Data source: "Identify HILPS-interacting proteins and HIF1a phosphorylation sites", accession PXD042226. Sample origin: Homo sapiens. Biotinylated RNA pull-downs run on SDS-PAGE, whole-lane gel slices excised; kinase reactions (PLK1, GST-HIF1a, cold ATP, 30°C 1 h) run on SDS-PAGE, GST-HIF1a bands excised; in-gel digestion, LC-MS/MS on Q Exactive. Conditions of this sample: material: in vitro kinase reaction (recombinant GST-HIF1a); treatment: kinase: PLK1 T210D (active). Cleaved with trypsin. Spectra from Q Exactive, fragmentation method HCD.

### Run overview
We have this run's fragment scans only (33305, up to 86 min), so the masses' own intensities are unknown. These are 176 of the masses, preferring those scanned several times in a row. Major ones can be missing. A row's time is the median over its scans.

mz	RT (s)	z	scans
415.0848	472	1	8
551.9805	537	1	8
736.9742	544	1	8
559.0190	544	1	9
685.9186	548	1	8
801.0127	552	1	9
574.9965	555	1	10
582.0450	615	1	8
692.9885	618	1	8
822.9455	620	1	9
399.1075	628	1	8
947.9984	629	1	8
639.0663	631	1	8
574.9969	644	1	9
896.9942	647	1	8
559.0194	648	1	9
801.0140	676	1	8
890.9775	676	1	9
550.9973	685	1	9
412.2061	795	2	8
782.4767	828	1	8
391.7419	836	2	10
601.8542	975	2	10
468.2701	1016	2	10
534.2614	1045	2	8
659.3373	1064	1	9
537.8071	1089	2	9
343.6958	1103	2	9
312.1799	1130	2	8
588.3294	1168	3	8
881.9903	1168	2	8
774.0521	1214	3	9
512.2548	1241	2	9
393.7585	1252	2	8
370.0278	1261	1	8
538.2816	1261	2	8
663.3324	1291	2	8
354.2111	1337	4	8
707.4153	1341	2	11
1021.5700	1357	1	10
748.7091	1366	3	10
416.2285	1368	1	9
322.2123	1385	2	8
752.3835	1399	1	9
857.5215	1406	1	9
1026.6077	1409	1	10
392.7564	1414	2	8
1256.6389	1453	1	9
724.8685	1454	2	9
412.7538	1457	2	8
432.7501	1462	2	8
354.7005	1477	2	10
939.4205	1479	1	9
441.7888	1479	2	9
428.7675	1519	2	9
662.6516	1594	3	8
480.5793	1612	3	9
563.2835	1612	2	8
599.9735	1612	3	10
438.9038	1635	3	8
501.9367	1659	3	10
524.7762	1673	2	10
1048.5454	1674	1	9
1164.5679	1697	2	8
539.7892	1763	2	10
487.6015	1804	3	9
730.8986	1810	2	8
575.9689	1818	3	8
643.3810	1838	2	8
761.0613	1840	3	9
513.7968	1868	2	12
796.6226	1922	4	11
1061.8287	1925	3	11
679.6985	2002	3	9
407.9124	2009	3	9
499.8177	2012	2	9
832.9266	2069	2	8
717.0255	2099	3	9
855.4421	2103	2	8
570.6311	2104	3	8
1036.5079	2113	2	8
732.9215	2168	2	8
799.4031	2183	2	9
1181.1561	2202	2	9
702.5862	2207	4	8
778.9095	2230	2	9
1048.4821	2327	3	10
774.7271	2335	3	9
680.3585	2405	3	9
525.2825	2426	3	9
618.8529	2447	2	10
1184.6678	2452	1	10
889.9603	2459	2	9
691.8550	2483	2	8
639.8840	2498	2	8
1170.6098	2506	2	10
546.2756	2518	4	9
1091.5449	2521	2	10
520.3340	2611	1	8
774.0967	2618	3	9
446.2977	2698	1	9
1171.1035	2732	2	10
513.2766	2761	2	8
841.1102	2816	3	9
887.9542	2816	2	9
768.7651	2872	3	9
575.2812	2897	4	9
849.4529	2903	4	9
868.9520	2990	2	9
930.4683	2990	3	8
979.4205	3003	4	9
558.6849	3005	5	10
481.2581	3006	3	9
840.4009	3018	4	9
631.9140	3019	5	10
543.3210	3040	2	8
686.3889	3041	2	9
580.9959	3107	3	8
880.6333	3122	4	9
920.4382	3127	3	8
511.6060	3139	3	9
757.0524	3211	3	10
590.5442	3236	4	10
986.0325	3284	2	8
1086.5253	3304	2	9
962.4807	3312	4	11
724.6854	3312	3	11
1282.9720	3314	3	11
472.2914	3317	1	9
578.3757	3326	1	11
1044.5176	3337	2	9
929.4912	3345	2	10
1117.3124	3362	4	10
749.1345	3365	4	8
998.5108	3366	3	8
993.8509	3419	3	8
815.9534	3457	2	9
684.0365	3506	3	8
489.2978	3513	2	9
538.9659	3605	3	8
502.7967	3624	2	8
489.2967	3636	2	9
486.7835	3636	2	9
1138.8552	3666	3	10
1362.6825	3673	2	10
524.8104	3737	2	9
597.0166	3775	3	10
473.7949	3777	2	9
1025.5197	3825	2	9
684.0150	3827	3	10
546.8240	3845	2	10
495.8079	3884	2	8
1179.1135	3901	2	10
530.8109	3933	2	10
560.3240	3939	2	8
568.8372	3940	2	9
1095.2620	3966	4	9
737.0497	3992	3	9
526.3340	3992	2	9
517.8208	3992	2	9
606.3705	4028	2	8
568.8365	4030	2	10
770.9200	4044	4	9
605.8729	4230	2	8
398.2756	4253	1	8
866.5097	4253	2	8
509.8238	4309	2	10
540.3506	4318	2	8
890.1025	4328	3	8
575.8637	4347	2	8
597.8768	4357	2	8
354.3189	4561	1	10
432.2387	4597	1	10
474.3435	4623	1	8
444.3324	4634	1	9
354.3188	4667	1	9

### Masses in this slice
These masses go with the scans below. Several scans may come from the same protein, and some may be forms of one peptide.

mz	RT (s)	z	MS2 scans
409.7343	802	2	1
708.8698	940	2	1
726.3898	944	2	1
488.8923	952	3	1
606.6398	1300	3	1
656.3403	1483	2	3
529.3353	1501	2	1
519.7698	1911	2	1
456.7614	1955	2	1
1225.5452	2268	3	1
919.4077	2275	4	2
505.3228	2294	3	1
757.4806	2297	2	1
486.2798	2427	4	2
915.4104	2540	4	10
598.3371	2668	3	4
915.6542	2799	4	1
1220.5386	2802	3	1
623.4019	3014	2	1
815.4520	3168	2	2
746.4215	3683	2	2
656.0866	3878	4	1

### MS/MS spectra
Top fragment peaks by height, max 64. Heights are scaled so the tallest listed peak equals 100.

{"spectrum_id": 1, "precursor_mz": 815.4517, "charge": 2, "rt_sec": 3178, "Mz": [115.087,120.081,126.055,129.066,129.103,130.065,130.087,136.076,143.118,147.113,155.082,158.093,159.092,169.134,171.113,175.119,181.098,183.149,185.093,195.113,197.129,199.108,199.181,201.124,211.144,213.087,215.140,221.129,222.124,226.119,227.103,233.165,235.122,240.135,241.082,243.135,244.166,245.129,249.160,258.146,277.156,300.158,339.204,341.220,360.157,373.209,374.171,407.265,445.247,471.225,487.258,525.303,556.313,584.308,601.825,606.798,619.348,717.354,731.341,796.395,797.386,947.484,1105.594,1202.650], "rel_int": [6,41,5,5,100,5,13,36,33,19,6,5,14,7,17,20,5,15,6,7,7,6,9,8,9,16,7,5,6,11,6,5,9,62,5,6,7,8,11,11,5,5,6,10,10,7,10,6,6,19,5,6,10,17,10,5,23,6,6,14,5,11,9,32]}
Peak assignments:
Imm-F: 120.08
y1-H2O: 129.10
y1-NH3: 130.09
a2: 143.12
y1: 147.11
b2: 171.11
b3: 300.16
internal-PDF: 360.16
internal-PFE: 374.17
y3: 407.27
internal-PPFE: 471.23
internal-PFEL: 487.26
b5: 525.30
internal-PPFEL: 584.31
y10++: 601.83
y5: 619.35
y9: 1105.59
y10: 1202.65
Interpretation: GIEKPPFELPDFIK, near certain, 99%
Source protein: Splicing factor 3B subunit 2 (SF3B2, Q13435)

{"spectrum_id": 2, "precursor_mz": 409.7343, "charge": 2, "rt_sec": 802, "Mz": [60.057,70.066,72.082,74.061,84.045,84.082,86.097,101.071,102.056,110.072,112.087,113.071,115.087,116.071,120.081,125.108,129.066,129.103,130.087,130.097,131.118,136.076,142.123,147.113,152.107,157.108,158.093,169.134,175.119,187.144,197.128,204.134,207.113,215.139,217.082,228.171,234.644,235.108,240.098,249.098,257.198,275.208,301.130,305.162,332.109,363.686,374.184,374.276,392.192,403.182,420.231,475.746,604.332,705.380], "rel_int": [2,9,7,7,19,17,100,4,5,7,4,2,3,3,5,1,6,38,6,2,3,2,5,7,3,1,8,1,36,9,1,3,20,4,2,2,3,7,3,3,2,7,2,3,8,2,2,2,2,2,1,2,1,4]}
Peak assignments:
Imm-V: 72.08
Imm-T: 74.06
Imm-K-NH3: 84.08
Imm-L/I: 86.10
y1-H2O: 129.10
y1-NH3: 130.09
y1: 147.11
a2: 187.14
b2-H2O: 197.13
b2: 215.14
y2-H2O: 257.20
y2: 275.21
internal-TDD: 332.11
y3: 374.28
y5: 604.33
y6: 705.38
Interpretation: LTDDVKK, near certain, 99%
Source protein: Splicing factor 3B subunit 2 (SF3B2, Q13435)

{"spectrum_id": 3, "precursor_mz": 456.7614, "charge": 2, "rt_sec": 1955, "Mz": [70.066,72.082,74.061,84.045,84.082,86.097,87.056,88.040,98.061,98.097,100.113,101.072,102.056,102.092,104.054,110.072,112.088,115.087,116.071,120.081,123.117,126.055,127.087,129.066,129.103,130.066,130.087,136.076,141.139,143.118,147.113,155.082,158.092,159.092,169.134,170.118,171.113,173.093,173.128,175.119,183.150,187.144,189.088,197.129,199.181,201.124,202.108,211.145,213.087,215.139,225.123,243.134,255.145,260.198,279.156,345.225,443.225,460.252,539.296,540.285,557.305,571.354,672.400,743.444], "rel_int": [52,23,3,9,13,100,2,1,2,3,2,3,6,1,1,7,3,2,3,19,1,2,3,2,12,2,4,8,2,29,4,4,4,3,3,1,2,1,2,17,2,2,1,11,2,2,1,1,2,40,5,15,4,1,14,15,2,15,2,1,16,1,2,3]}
Peak assignments:
Imm-P: 70.07
Imm-E-H2O: 84.05
Imm-L/I: 86.10
Imm-D: 88.04
Imm-E: 102.06
Imm-R-NH3: 112.09
internal-LG-CO: 143.12
y1-NH3: 158.09
internal-LG: 171.11
y1: 175.12
internal-LP-CO: 183.15
internal-LP: 211.15
internal-PD: 213.09
a2: 215.14
b2-H2O: 225.12
b2: 243.13
y5++: 279.16
y3: 345.23
y4-NH3: 443.23
y4: 460.25
y5-H2O: 539.30
y5: 557.31
Interpretation: IELPDLGR, near certain, 98%
Source protein: Lipoxygenase homology domain-containing protein 1 (LOXHD1, Q8IVV2)

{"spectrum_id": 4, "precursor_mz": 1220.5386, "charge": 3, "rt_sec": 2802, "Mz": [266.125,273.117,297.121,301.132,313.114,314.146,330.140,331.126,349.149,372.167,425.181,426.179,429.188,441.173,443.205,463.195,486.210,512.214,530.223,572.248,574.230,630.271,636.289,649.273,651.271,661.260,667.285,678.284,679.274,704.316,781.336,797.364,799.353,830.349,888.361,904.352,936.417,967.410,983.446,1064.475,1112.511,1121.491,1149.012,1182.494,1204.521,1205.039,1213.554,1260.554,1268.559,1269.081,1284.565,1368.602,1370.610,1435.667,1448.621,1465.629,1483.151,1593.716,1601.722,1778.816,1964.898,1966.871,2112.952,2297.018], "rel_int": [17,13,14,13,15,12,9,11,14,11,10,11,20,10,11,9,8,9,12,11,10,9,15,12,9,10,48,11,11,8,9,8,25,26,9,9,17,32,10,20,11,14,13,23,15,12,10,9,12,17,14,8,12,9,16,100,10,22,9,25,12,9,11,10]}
Peak assignments:
internal-QH: 266.13
internal-SQG: 273.12
internal-HY: 301.13
b3-NH3: 313.11
b3: 330.14
internal-QGY: 349.15
internal-WGQ: 372.17
internal-NQW: 429.19
b4-NH3: 441.17
internal-QWQ: 443.21
internal-QGYN: 463.20
internal-YHQG: 486.21
y4-H2O: 512.21
y4: 530.22
internal-QWQQ[+0.9840]: 572.25
internal-PWSQH: 636.29
b6-NH3: 661.26
y5: 667.29
b6: 678.28
y12++: 797.36
internal-PWSQHY: 799.35
y6: 830.35
y7: 967.41
y18++: 1149.01
y9: 1182.49
y19-H2O++: 1204.52
y19-NH3++: 1205.04
y19++: 1213.55
y20-H2O++: 1268.56
y20-NH3++: 1269.08
y10: 1368.60
y21++: 1370.61
y11-NH3: 1448.62
y11: 1465.63
y23-NH3++: 1483.15
y12: 1593.72
y25++: 1601.72
y14: 1778.82
y15: 1964.90
y18: 2297.02
Interpretation: NQSQGYNQWQQ[+0.9840]GQFWGQKPWSQHYHQGYY, toss-up, 45%; N[+0.9840]QSQGYNQWQQGQFWGQKPWSQHYHQGYY, long shot, 15%; NQSQGYNQWQ[+0.9840]QGQFWGQKPWSQHYHQGYY, long shot, 10%; NQSQGYNQ[+0.9840]WQQGQFWGQKPWSQHYHQGYY, long shot, 10%; other, long shot, 20%
Too few site-determining ions to place the modification firmly.
Source protein: Heterogeneous nuclear ribonucleoprotein U (HNRNPU, Q00839), if the peptide is right

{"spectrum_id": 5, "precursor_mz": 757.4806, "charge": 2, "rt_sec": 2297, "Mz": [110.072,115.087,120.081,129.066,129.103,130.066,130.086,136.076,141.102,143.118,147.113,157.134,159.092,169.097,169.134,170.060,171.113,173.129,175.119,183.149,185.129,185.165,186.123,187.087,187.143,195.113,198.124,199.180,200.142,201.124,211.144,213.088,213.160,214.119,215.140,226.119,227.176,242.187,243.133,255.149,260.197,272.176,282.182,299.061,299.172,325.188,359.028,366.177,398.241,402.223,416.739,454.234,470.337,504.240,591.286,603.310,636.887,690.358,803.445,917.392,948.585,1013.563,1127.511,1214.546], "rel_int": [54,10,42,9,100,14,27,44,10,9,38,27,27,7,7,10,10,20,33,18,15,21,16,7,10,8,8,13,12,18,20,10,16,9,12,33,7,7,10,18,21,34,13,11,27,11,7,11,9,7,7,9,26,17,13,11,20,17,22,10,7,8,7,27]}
Peak assignments:
Imm-H: 110.07
y1-H2O: 129.10
y1-NH3: 130.09
y1: 147.11
b2: 242.19
y2: 260.20
b7++: 416.74
y4: 470.34
y11++: 636.89
y8: 948.59
Interpretation: KLPQVEHVLPLLK, near certain, 99%
Source protein: Exosome RNA helicase MTR4 (MTREX, P42285)

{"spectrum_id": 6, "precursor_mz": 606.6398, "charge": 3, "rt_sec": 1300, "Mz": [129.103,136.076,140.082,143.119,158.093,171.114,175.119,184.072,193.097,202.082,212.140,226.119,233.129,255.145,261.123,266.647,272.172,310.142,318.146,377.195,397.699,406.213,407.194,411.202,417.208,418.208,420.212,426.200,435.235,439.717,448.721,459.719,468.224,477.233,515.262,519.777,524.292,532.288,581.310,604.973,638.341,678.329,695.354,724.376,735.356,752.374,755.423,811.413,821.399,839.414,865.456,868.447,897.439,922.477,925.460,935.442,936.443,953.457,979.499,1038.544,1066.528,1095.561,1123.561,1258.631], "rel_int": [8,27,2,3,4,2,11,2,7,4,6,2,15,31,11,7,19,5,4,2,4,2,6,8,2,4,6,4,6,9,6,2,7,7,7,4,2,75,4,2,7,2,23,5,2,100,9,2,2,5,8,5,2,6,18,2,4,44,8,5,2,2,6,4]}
Peak assignments: no assignments
Interpretation: unidentified

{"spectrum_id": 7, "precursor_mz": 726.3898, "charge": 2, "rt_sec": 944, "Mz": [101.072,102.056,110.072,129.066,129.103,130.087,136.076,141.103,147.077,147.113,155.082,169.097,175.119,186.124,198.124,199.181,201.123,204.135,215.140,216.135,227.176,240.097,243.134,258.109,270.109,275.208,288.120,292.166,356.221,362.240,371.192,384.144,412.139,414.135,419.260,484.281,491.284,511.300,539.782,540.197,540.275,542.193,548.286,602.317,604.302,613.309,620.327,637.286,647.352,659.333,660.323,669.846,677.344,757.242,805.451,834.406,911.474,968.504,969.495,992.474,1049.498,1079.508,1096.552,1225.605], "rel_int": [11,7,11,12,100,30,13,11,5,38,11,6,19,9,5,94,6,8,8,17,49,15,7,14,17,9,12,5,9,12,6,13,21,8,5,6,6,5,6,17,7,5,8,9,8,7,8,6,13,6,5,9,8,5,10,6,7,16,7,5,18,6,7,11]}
Peak assignments:
Imm-Q: 101.07
Imm-E: 102.06
y1-H2O: 129.10
y1-NH3: 130.09
Imm-Y: 136.08
y1: 147.11
internal-SK-H2O: 198.12
a2: 199.18
internal-LE-CO: 215.14
internal-SK: 216.14
b2: 227.18
internal-EQ-H2O: 240.10
internal-LE: 243.13
internal-EQ: 258.11
y2: 275.21
b3: 356.22
y3: 362.24
internal-LEQ: 371.19
b4: 484.28
y4: 491.28
y8-H2O++: 539.78
y8-NH3++: 540.28
y5-H2O: 602.32
y9-H2O++: 604.30
y9++: 613.31
y5: 620.33
y10++: 669.85
y6: 805.45
y7: 968.50
y8: 1096.55
y9: 1225.61
Interpretation: LLEQYK[+57.0215]EESKK, long shot, 35%; LLEQYKE[+57.0215]ESKK, long shot, 35%; other, long shot, 30%
Too few site-determining ions to place the modification firmly.
Source protein: Heterogeneous nuclear ribonucleoprotein U (HNRNPU, Q00839), if the peptide is right

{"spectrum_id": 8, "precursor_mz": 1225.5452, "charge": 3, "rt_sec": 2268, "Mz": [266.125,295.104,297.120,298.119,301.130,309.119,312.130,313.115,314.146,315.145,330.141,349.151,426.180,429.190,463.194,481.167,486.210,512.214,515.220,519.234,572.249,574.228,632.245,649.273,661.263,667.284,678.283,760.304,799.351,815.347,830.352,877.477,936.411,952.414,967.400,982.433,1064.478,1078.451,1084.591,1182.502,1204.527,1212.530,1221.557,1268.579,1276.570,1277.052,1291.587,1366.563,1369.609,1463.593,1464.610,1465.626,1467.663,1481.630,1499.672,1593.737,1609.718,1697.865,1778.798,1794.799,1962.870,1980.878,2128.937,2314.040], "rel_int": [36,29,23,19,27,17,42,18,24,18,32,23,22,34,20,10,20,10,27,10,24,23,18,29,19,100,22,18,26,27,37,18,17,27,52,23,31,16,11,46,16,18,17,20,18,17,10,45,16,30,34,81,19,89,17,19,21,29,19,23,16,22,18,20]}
Peak assignments:
internal-QH: 266.13
internal-HY: 301.13
b3-H2O: 312.13
b3-NH3: 313.12
internal-QQG: 314.15
internal-QW: 315.15
b3: 330.14
internal-QGY: 349.15
internal-NQW: 429.19
internal-QGYN: 463.19
internal-YHQG: 486.21
y4-H2O: 512.21
b5: 515.22
internal-GQFW: 519.23
b6-NH3: 661.26
y5: 667.28
b6: 678.28
internal-PW[+15.9949]SQHY: 815.35
y6: 830.35
y7: 967.40
y15-NH3++: 982.43
y16++: 1064.48
y9: 1182.50
y19-NH3++: 1212.53
y20-NH3++: 1276.57
y10-H2O: 1366.56
y21-NH3++: 1369.61
y11-NH3: 1464.61
y11: 1481.63
y12: 1609.72
y14: 1794.80
y15-H2O: 1962.87
y15: 1980.88
Interpretation: NQSQGYNQWQQGQFWGQKPW[+15.9949]SQHYHQGYY, long shot, 30%; NQSQGYNQWQQGQFW[+15.9949]GQKPWSQHYHQGYY, long shot, 5%; other, likely, 65%
Too few site-determining ions to place the modification firmly.
Source protein: Heterogeneous nuclear ribonucleoprotein U (HNRNPU, Q00839), if the peptide is right

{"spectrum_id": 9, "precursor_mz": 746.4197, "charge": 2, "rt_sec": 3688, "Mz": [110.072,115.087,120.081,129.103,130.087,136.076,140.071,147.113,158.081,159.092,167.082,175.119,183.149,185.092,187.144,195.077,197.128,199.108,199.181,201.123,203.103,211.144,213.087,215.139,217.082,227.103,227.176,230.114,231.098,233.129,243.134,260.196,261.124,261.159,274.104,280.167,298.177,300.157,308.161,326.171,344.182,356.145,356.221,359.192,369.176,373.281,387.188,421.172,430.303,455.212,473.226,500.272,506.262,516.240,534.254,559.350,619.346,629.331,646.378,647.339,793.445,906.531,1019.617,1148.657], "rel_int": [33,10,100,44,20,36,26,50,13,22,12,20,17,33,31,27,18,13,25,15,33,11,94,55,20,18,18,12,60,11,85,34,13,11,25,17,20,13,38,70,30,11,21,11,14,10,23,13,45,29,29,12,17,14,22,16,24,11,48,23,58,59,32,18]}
Peak assignments:
Imm-F: 120.08
y1-H2O: 129.10
y1-NH3: 130.09
y1: 147.11
internal-TI-CO: 187.14
internal-TI-H2O: 197.13
internal-IL-CO: 199.18
a2: 203.10
b2-H2O: 213.09
internal-TI: 215.14
internal-SE: 217.08
internal-IL: 227.18
b2: 231.10
internal-IE: 243.13
y2: 260.20
internal-LF: 261.16
internal-SEG: 274.10
internal-EGL: 300.16
b3-H2O: 326.17
b3: 344.18
internal-IEI: 356.22
y3: 373.28
internal-SEGL: 387.19
internal-FSEG: 421.17
y4: 430.30
b4-H2O: 455.21
b4: 473.23
y5: 559.35
y6: 646.38
y7: 793.45
y8: 906.53
y9: 1019.62
y10: 1148.66
Interpretation: ETIEILFSEGLIK, near certain, 99%
Source protein: Exosome RNA helicase MTR4 (MTREX, P42285)

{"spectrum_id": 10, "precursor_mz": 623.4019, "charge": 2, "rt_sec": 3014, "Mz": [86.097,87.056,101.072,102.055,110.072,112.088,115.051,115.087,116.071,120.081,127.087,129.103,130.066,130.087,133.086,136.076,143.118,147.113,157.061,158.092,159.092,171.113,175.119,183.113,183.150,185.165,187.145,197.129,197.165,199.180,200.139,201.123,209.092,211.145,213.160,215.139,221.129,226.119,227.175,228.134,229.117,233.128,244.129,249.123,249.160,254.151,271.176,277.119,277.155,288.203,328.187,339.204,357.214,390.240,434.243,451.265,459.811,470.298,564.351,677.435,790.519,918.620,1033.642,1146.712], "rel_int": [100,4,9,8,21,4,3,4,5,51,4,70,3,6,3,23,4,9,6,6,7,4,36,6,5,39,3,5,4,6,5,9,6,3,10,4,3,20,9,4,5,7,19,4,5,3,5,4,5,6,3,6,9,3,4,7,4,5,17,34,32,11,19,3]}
Peak assignments:
Imm-L/I: 86.10
Imm-R-NH3: 112.09
Imm-Y: 136.08
y1-NH3: 158.09
y1: 175.12
a2: 185.17
internal-LL-CO: 199.18
internal-LD-CO: 201.12
b2: 213.16
internal-LL: 227.18
internal-LD: 229.12
internal-DK: 244.13
internal-LY-CO: 249.16
y2-NH3: 271.18
internal-LY: 277.16
y2: 288.20
b3: 328.19
internal-LDK: 357.21
internal-LLY: 390.24
y3-NH3: 434.24
y3: 451.27
y7++: 459.81
internal-LDKL: 470.30
y4: 564.35
y5: 677.44
y6: 790.52
y7: 918.62
y8: 1033.64
Interpretation: VLDKLLLYLR, near certain, 99%
Source protein: Serrate RNA effector molecule homolog (SRRT, Q9BXP5)

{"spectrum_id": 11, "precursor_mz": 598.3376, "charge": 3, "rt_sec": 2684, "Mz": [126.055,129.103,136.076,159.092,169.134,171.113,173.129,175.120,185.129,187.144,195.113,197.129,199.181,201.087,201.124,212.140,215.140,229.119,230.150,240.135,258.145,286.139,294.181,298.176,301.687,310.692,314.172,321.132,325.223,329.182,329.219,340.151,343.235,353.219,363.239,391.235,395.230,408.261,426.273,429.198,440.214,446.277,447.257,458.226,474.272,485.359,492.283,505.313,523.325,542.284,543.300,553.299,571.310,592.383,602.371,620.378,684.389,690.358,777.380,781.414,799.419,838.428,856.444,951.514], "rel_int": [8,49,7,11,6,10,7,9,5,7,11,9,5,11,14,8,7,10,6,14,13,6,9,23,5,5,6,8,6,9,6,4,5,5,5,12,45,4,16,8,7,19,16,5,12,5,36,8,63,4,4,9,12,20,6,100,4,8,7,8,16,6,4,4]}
Peak assignments:
y1-H2O: 129.10
b2: 171.11
a3: 230.15
b3-H2O: 240.14
b3: 258.15
b4-H2O: 353.22
y4: 474.27
b6-H2O: 553.30
b6: 571.31
b7: 684.39
b8-H2O: 838.43
b8: 856.44
b9-H2O: 951.51
Interpretation: LGSIAEID[+57.0215]LGVPPPVMK, long shot, 30%; other, likely, 70%
Source protein: Serrate RNA effector molecule homolog (SRRT, Q9BXP5), if the peptide is right

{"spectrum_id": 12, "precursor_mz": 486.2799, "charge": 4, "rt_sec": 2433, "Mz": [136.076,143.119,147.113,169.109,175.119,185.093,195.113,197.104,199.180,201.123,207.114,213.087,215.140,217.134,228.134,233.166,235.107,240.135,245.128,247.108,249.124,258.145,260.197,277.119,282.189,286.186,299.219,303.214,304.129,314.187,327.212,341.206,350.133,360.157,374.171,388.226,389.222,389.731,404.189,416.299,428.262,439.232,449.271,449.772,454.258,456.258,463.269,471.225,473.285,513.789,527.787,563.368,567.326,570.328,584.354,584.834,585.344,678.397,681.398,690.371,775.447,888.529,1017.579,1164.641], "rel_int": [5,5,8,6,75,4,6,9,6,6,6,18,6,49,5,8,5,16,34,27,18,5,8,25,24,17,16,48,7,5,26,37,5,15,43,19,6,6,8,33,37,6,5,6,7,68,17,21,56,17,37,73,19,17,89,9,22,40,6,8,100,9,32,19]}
Peak assignments:
y1: 175.12
internal-PD-CO: 185.09
internal-PP: 195.11
b2-NH3: 197.10
internal-PD: 213.09
internal-PF-CO: 217.13
internal-EK-H2O: 240.14
internal-PF: 245.13
internal-FE-CO: 249.12
internal-EK: 258.15
internal-FE: 277.12
y4++: 282.19
y2-NH3: 286.19
a3: 299.22
y2: 303.21
b3: 327.21
b6++: 341.21
internal-PDF: 360.16
internal-PFE: 374.17
y6++: 388.23
b7++: 389.73
y3: 416.30
a4: 428.26
b4-NH3: 439.23
b8-H2O++: 454.26
b4: 456.26
b8++: 463.27
internal-PPFE: 471.23
b9++: 527.79
y4: 563.37
b5-NH3: 567.33
b5: 584.35
y5: 678.40
b6: 681.40
b12++: 690.37
y6: 775.45
y7: 888.53
y8: 1017.58
y9: 1164.64
Interpretation: RGIEKPPFELPDFIKR, near certain, 99%
Source protein: Splicing factor 3B subunit 2 (SF3B2, Q13435)

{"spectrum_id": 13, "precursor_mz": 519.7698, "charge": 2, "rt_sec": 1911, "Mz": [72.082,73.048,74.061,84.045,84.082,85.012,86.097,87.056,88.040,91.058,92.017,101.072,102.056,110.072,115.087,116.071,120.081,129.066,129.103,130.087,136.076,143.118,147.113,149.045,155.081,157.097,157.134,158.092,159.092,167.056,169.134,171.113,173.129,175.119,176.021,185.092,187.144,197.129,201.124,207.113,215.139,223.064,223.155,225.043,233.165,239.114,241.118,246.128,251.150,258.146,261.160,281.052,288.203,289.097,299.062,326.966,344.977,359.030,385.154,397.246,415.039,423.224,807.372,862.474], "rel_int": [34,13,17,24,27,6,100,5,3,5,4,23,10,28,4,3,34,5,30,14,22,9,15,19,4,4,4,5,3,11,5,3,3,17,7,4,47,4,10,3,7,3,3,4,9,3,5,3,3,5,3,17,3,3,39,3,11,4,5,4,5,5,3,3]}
Peak assignments:
a1: 74.06
Imm-E-H2O: 84.05
Imm-K-NH3: 84.08
Imm-L/I: 86.10
Imm-Q: 101.07
Imm-E: 102.06
Imm-F: 120.08
y1-H2O: 129.10
y1-NH3: 130.09
y1: 147.11
a2: 187.14
b2-H2O: 197.13
b2: 215.14
y2-H2O: 258.15
y3: 423.22
y6-NH3: 807.37
Interpretation: TLQC[+57.0215]LFEK, very likely, 90%
Source protein: DNA-directed RNA polymerase, mitochondrial (POLRMT, O00411)

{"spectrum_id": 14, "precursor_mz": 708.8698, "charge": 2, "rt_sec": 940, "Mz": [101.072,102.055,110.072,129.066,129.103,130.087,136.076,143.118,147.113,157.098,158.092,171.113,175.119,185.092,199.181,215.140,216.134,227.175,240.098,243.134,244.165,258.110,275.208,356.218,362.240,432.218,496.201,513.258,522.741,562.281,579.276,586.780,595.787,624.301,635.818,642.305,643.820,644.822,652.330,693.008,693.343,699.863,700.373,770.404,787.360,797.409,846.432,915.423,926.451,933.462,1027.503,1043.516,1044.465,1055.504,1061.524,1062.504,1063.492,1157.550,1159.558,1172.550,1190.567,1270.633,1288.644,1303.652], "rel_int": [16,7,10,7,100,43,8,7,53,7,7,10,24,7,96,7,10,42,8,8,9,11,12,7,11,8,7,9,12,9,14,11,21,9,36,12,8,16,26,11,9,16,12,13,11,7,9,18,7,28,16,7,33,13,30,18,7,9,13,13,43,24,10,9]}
Peak assignments:
Imm-Q: 101.07
Imm-E: 102.06
y1-H2O: 129.10
y1-NH3: 130.09
Imm-Y: 136.08
y1: 147.11
a2: 199.18
internal-LE-CO: 215.14
internal-SK: 216.13
b2: 227.18
internal-EQ-H2O: 240.10
internal-LE: 243.13
internal-EQ: 258.11
y2: 275.21
b3: 356.22
y3: 362.24
internal-KE[+21.9819]ES: 496.20
y9-H2O++: 586.78
y9++: 595.79
y5-H2O: 624.30
b10++: 635.82
y5: 642.31
y10-NH3++: 643.82
y10++: 652.33
precursor-H2O++: 699.86
y6: 770.40
b7: 926.45
y7: 933.46
a8: 1027.50
y8-H2O: 1043.52
b8: 1055.50
y8: 1061.52
y9-H2O: 1172.55
y9: 1190.57
b10: 1270.63
y10: 1303.65
Interpretation: LLEQYKEESKK with a sodium ion in place of a proton (+21.982 Da) (unlocalised), very likely, 90%
Source protein: Heterogeneous nuclear ribonucleoprotein U (HNRNPU, Q00839)

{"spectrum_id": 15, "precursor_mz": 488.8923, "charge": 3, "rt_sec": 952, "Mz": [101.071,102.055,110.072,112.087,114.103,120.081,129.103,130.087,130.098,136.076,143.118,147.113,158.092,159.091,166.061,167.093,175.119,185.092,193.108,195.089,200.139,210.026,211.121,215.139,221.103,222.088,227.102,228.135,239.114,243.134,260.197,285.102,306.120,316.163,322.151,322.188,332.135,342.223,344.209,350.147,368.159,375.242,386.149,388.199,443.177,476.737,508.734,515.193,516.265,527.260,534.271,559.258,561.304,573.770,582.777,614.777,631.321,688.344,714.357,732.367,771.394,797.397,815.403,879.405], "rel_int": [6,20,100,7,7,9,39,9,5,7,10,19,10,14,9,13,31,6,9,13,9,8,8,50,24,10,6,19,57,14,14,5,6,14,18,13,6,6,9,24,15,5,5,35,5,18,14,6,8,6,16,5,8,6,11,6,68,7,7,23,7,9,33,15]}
Peak assignments:
Imm-E: 102.06
Imm-H: 110.07
Imm-F: 120.08
y1-H2O: 129.10
y1-NH3: 130.09
Imm-Y: 136.08
y1: 147.11
b2-H2O: 185.09
y2-H2O: 200.14
b4++: 239.11
b3-H2O: 322.15
Interpretation: TTHHFM[+15.9949]YPESAK, toss-up, 60%; other, toss-up, 40%
Source protein: CMP-N-acetylneuraminate-beta-galactosamide-alpha-2,3-sialyltransferase 2 (ST3GAL2, Q16842), if the peptide is right

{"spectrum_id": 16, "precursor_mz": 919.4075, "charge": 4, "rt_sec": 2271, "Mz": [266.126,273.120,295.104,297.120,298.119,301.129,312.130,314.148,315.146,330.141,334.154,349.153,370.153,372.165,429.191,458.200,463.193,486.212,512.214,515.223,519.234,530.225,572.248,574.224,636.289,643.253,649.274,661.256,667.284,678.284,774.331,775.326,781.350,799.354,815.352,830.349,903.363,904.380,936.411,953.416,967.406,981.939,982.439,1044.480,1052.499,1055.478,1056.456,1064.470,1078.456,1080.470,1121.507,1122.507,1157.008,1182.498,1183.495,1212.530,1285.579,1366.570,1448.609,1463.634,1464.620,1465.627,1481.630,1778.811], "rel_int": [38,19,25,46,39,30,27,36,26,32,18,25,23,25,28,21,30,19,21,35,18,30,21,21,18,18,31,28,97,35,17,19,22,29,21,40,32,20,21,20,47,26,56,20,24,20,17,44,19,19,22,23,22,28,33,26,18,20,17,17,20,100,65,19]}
Peak assignments:
internal-QH: 266.13
internal-SQG: 273.12
internal-HY: 301.13
b3-H2O: 312.13
internal-QQG: 314.15
internal-QW: 315.15
b3: 330.14
internal-QGY: 349.15
internal-NQW: 429.19
b4: 458.20
internal-QGYN: 463.19
internal-YHQG: 486.21
y4-H2O: 512.21
b5: 515.22
y4: 530.23
internal-PWSQH: 636.29
b6-NH3: 661.26
y5: 667.28
b6: 678.28
internal-PWSQHY: 799.35
y6: 830.35
b8-NH3: 903.36
y7: 967.41
y15-H2O++: 981.94
y15-H2O++ isotope: 982.44
y16-H2O++: 1055.48
y16++: 1064.47
y18++: 1157.01
y9: 1182.50
y9 isotope: 1183.50
y19-NH3++: 1212.53
y11-NH3: 1448.61
y11: 1465.63
y14: 1778.81
Interpretation: NQSQGYNQWQQGQFW[+15.9949]GQKPWSQHYHQGYY, long shot, 35%; other, likely, 65%
Source protein: Heterogeneous nuclear ribonucleoprotein U (HNRNPU, Q00839), if the peptide is right

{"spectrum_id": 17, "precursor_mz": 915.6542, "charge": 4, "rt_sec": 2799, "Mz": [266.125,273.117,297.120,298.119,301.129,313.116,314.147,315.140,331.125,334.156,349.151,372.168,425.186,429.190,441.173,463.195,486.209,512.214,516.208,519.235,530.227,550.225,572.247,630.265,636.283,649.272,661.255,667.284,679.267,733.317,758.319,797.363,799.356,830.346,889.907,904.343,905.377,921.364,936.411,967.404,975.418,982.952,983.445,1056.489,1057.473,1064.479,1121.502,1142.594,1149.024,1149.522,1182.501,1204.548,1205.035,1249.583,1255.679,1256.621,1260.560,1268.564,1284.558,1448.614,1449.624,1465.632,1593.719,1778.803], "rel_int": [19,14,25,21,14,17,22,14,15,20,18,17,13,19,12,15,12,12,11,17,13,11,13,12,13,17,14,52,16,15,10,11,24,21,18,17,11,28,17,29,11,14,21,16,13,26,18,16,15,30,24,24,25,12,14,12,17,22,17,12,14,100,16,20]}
Peak assignments:
internal-QH: 266.13
internal-HY: 301.13
b3-H2O: 313.12
internal-QQG: 314.15
b3: 331.13
internal-FW: 334.16
internal-QGY: 349.15
internal-WGQ: 372.17
internal-NQW: 429.19
b4-H2O: 441.17
internal-QGYN: 463.20
internal-YHQG: 486.21
y4-H2O: 512.21
b5: 516.21
internal-GQFW: 519.24
y4: 530.23
b6-H2O: 661.26
y5: 667.28
b6: 679.27
y11++: 733.32
y12++: 797.36
internal-PWSQHY: 799.36
y6: 830.35
y14++: 889.91
b8-NH3: 904.34
b8: 921.36
y7: 967.40
y15++: 982.95
y15++ isotope: 983.45
y16++: 1056.49
y18++: 1149.02
y18++ isotope: 1149.52
y9: 1182.50
y19-NH3++: 1204.55
y20-NH3++: 1268.56
y11-NH3: 1448.61
y11-NH3 isotope: 1449.62
y11: 1465.63
y12: 1593.72
y14: 1778.80
Interpretation: N[+0.9840]QSQGYNQWQQGQFWGQKPWSQHYHQGYY, very likely, 85%; NQ[+0.9840]SQGYNQWQQGQFWGQKPWSQHYHQGYY, long shot, 10%
Too few site-determining ions to place the modification firmly.
Source protein: Heterogeneous nuclear ribonucleoprotein U (HNRNPU, Q00839)

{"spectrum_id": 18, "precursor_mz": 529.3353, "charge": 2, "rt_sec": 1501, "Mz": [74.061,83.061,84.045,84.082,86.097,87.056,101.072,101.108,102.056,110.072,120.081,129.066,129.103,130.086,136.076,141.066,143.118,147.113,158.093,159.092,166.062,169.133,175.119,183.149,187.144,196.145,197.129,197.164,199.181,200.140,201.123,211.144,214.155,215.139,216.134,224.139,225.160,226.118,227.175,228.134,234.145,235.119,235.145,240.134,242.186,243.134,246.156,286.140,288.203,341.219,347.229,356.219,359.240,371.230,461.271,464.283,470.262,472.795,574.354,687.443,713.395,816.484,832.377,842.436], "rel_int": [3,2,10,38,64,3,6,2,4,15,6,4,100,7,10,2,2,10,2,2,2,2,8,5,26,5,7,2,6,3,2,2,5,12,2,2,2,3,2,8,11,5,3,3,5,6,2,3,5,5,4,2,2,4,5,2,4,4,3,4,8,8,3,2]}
Peak assignments:
Imm-E-H2O: 84.05
Imm-K-NH3: 84.08
Imm-L/I: 86.10
Imm-N: 87.06
Imm-K: 101.11
Imm-E: 102.06
y1-H2O: 129.10
y1-NH3: 130.09
y1: 147.11
y2-H2O: 216.13
b2-NH3: 225.16
y2: 234.15
b2: 242.19
internal-LIN: 341.22
y3: 347.23
b6++: 356.22
b3: 371.23
y4: 461.27
y8-NH3++: 464.28
internal-ELIN: 470.26
y8++: 472.80
y5: 574.35
y6: 687.44
y7: 816.48
Interpretation: LKELINISK, near certain, 99%
Source protein: DNA-directed RNA polymerase II subunit RPB1 (POLR2A, P24928)

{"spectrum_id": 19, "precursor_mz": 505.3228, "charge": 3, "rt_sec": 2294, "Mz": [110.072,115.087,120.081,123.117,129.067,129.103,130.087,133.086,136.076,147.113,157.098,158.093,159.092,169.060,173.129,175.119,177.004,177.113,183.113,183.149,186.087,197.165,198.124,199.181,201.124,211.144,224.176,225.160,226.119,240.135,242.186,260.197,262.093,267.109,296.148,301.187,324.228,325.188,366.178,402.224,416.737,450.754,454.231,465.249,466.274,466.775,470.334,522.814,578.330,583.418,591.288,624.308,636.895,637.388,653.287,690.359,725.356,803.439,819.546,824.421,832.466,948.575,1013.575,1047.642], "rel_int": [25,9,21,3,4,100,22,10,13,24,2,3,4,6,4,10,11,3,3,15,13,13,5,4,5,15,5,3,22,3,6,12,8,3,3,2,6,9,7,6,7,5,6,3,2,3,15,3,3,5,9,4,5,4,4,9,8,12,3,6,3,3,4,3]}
The same neutral mass as scan 5, in a different charge state and at about the same time. The peaks in common include that scan's b2, b7++, y1, y2 and y4.
Peak assignments:
Imm-H: 110.07
y1-H2O: 129.10
y1-NH3: 130.09
y1: 147.11
b2-H2O: 224.18
b2-NH3: 225.16
b2: 242.19
y2: 260.20
internal-LPL: 324.23
internal-PQV: 325.19
internal-VEH: 366.18
b7++: 416.74
internal-PQVE: 454.23
internal-VEHV: 465.25
b8++: 466.27
b8++ isotope: 466.78
y4: 470.33
b9++: 522.81
y5: 583.42
internal-PQVEH: 591.29
internal-PQVEHV: 690.36
y7: 819.55
b7: 832.47
Interpretation: KLPQVEHVLPLLK, near certain, 99%
Source protein: Exosome RNA helicase MTR4 (MTREX, P42285)

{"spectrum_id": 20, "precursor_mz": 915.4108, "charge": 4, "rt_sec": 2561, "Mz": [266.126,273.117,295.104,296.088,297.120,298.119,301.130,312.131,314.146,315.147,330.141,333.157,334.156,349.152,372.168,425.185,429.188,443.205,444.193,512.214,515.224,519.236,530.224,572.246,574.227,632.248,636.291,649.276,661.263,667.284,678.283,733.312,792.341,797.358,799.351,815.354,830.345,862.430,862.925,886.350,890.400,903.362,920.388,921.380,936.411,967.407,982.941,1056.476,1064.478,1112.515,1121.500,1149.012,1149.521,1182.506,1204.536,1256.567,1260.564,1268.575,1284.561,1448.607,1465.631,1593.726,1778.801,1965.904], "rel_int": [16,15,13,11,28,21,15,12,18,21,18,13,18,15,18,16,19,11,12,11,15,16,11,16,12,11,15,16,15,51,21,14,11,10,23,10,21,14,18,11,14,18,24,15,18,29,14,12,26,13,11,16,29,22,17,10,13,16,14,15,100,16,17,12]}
Against scan 17, the neutral mass is about 0.97 Da lighter. The peaks in common include that scan's y11, y11++, y12, y12++, y14, y15++, y16++ and y18++. Shifted by that mass: that scan's b5 to 515.22, b6 to 678.28, b8 to 920.39.
Peak assignments:
internal-QH: 266.13
internal-SQG: 273.12
internal-HY: 301.13
b3-H2O: 312.13
internal-QQG: 314.15
internal-QW: 315.15
b3: 330.14
internal-GQF: 333.16
internal-FW: 334.16
internal-QGY: 349.15
internal-WGQ: 372.17
internal-NQW: 429.19
internal-QWQ: 443.21
y4-H2O: 512.21
b5: 515.22
internal-GQFW: 519.24
y4: 530.22
internal-PWSQH: 636.29
b6-NH3: 661.26
y5: 667.28
b6: 678.28
y11++: 733.31
y12++: 797.36
internal-PWSQHY: 799.35
y6: 830.35
b8-NH3: 903.36
b8: 920.39
y7: 967.41
y15++: 982.94
y16++: 1056.48
y18++: 1149.01
y18++ isotope: 1149.52
y9: 1182.51
y19-NH3++: 1204.54
y20-NH3++: 1268.58
y11-NH3: 1448.61
y11: 1465.63
y12: 1593.73
y14: 1778.80
Interpretation: NQSQGYNQWQQGQFWGQKPWSQHYHQGYY, near certain, 99%
Source protein: Heterogeneous nuclear ribonucleoprotein U (HNRNPU, Q00839)

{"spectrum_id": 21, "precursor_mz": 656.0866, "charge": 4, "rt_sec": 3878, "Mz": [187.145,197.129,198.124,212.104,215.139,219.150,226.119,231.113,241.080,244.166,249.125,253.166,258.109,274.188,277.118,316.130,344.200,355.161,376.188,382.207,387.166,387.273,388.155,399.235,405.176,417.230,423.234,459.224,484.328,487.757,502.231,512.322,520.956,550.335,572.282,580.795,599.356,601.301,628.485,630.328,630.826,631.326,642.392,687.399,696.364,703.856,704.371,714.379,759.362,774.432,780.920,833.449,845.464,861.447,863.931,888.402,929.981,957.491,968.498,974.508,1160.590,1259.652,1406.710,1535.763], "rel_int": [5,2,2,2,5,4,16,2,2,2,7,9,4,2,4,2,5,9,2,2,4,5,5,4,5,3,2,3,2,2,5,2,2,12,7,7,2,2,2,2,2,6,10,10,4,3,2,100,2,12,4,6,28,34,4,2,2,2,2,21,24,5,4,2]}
Peak assignments:
internal-PQ-CO: 198.12
internal-PQ: 226.12
internal-EF-CO: 249.13
b2-NH3: 253.17
internal-QE: 258.11
y2: 274.19
internal-EF: 277.12
internal-WE: 316.13
y5++: 344.20
internal-PQE: 355.16
internal-EFV: 376.19
b3-NH3: 382.21
internal-WEA: 387.17
y3: 387.27
b3: 399.24
internal-QEF: 405.18
y7++: 423.23
a4: 484.33
y8++: 487.76
internal-FPQE: 502.23
b4: 512.32
y4: 550.34
y9-NH3++: 572.28
y9++: 580.80
b5: 599.36
internal-PQEFV: 601.30
y10++: 630.33
y10++ isotope: 630.83
y5: 687.40
b6-H2O: 696.36
y11++: 703.86
b6: 714.38
y6: 774.43
a7: 833.45
y7: 845.46
b7: 861.45
y8-NH3: 957.49
y8: 974.51
y9: 1160.59
y10: 1259.65
y11: 1406.71
y12: 1535.76
Interpretation: LRELSDFPQEFVWEASHYLVR, near certain, 99%
Source protein: DNA-directed RNA polymerase, mitochondrial (POLRMT, O00411)

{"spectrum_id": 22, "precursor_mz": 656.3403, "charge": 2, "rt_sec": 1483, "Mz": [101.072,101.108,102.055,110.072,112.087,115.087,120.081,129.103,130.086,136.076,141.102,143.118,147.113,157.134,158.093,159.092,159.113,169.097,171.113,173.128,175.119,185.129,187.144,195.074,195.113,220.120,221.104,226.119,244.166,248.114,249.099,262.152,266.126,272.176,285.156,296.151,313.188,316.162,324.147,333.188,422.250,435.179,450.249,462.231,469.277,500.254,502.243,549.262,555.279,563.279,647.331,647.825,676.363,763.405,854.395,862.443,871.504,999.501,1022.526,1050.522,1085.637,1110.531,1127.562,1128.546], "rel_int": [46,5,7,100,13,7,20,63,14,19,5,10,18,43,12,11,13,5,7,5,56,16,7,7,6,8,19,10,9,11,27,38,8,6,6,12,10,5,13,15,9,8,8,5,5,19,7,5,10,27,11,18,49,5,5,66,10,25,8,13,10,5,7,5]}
Peak assignments:
Imm-Q: 101.07
Imm-E: 102.06
Imm-H: 110.07
Imm-R-NH3: 112.09
a2: 157.13
y1-NH3: 158.09
Imm-W: 159.09
y1: 175.12
b2: 185.13
internal-QH: 266.13
internal-HW-CO: 296.15
b3: 313.19
y3-NH3: 316.16
internal-HW: 324.15
y3: 333.19
a4: 422.25
b4: 450.25
y4: 462.23
y8++: 500.25
y9-H2O++: 555.28
y5: 563.28
precursor-NH3++: 647.83
y6: 676.36
y7: 862.44
y8: 999.50
y9-NH3: 1110.53
y9: 1127.56
Interpretation: AIQHWLTESAR, very likely, 90%
Source protein: DNA-directed RNA polymerase, mitochondrial (POLRMT, O00411)

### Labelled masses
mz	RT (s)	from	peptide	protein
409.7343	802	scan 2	LTDDVKK	SF3B2
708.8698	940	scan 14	LLEQYKEESKK, carrying a sodium ion in place of a proton (+21.982 Da) at an undetermined site	HNRNPU
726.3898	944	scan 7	LLEQYK[+57.0215]EESKK (only a guess)	HNRNPU, if the peptide is right
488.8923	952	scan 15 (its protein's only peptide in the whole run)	TTHHFM[+15.9949]YPESAK (uncertain)	ST3GAL2, if the peptide is right (rests on one peptide)
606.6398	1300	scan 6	unlabelled	-
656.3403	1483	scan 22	AIQHWLTESAR	POLRMT
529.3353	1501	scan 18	LKELINISK	POLR2A
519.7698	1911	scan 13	TLQC[+57.0215]LFEK	POLRMT
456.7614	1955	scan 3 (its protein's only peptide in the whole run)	IELPDLGR	LOXHD1 (rests on one peptide)
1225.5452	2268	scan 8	NQSQGYNQWQQGQFWGQKPW[+15.9949]SQHYHQGYY (only a guess)	HNRNPU, if the peptide is right
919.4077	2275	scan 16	NQSQGYNQWQQGQFW[+15.9949]GQKPWSQHYHQGYY (only a guess)	HNRNPU, if the peptide is right
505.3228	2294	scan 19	KLPQVEHVLPLLK	MTREX
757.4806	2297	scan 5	KLPQVEHVLPLLK	MTREX
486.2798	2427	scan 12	RGIEKPPFELPDFIKR	SF3B2
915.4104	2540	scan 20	NQSQGYNQWQQGQFWGQKPWSQHYHQGYY	HNRNPU
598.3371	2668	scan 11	LGSIAEID[+57.0215]LGVPPPVMK (only a guess)	SRRT, if the peptide is right
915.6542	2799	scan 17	N[+0.9840]QSQGYNQWQQGQFWGQKPWSQHYHQGYY (site uncertain)	HNRNPU
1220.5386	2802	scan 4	NQSQGYNQWQQ[+0.9840]GQFWGQKPWSQHYHQGYY (only a guess)	HNRNPU, if the peptide is right
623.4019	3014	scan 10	VLDKLLLYLR	SRRT
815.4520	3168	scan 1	GIEKPPFELPDFIK	SF3B2
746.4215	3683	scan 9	ETIEILFSEGLIK	MTREX
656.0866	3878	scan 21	LRELSDFPQEFVWEASHYLVR	POLRMT

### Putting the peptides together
- Scans 1, 2 and 12: 3 peptides of Splicing factor 3B subunit 2 (SF3B2, Q13435). These scans cover residues 395-401 and 515-530 of its 895 residues.
- Scans 5, 9 and 19: 2 peptides of Exosome RNA helicase MTR4 (MTREX, P42285). These scans cover residues 437-449 and 465-477 of its 1042 residues.
- Scans 13, 21 and 22: 3 peptides of DNA-directed RNA polymerase, mitochondrial (POLRMT, O00411). These scans cover residues 395-402, 1014-1034 and 1049-1059 of its 1230 residues.
- Scans 14, 17 and 20: 2 peptides of Heterogeneous nuclear ribonucleoprotein U (HNRNPU, Q00839). These scans cover residues 665-675 and 797-825 of its 825 residues. Scans 4, 7, 8 and 16 may belong here too.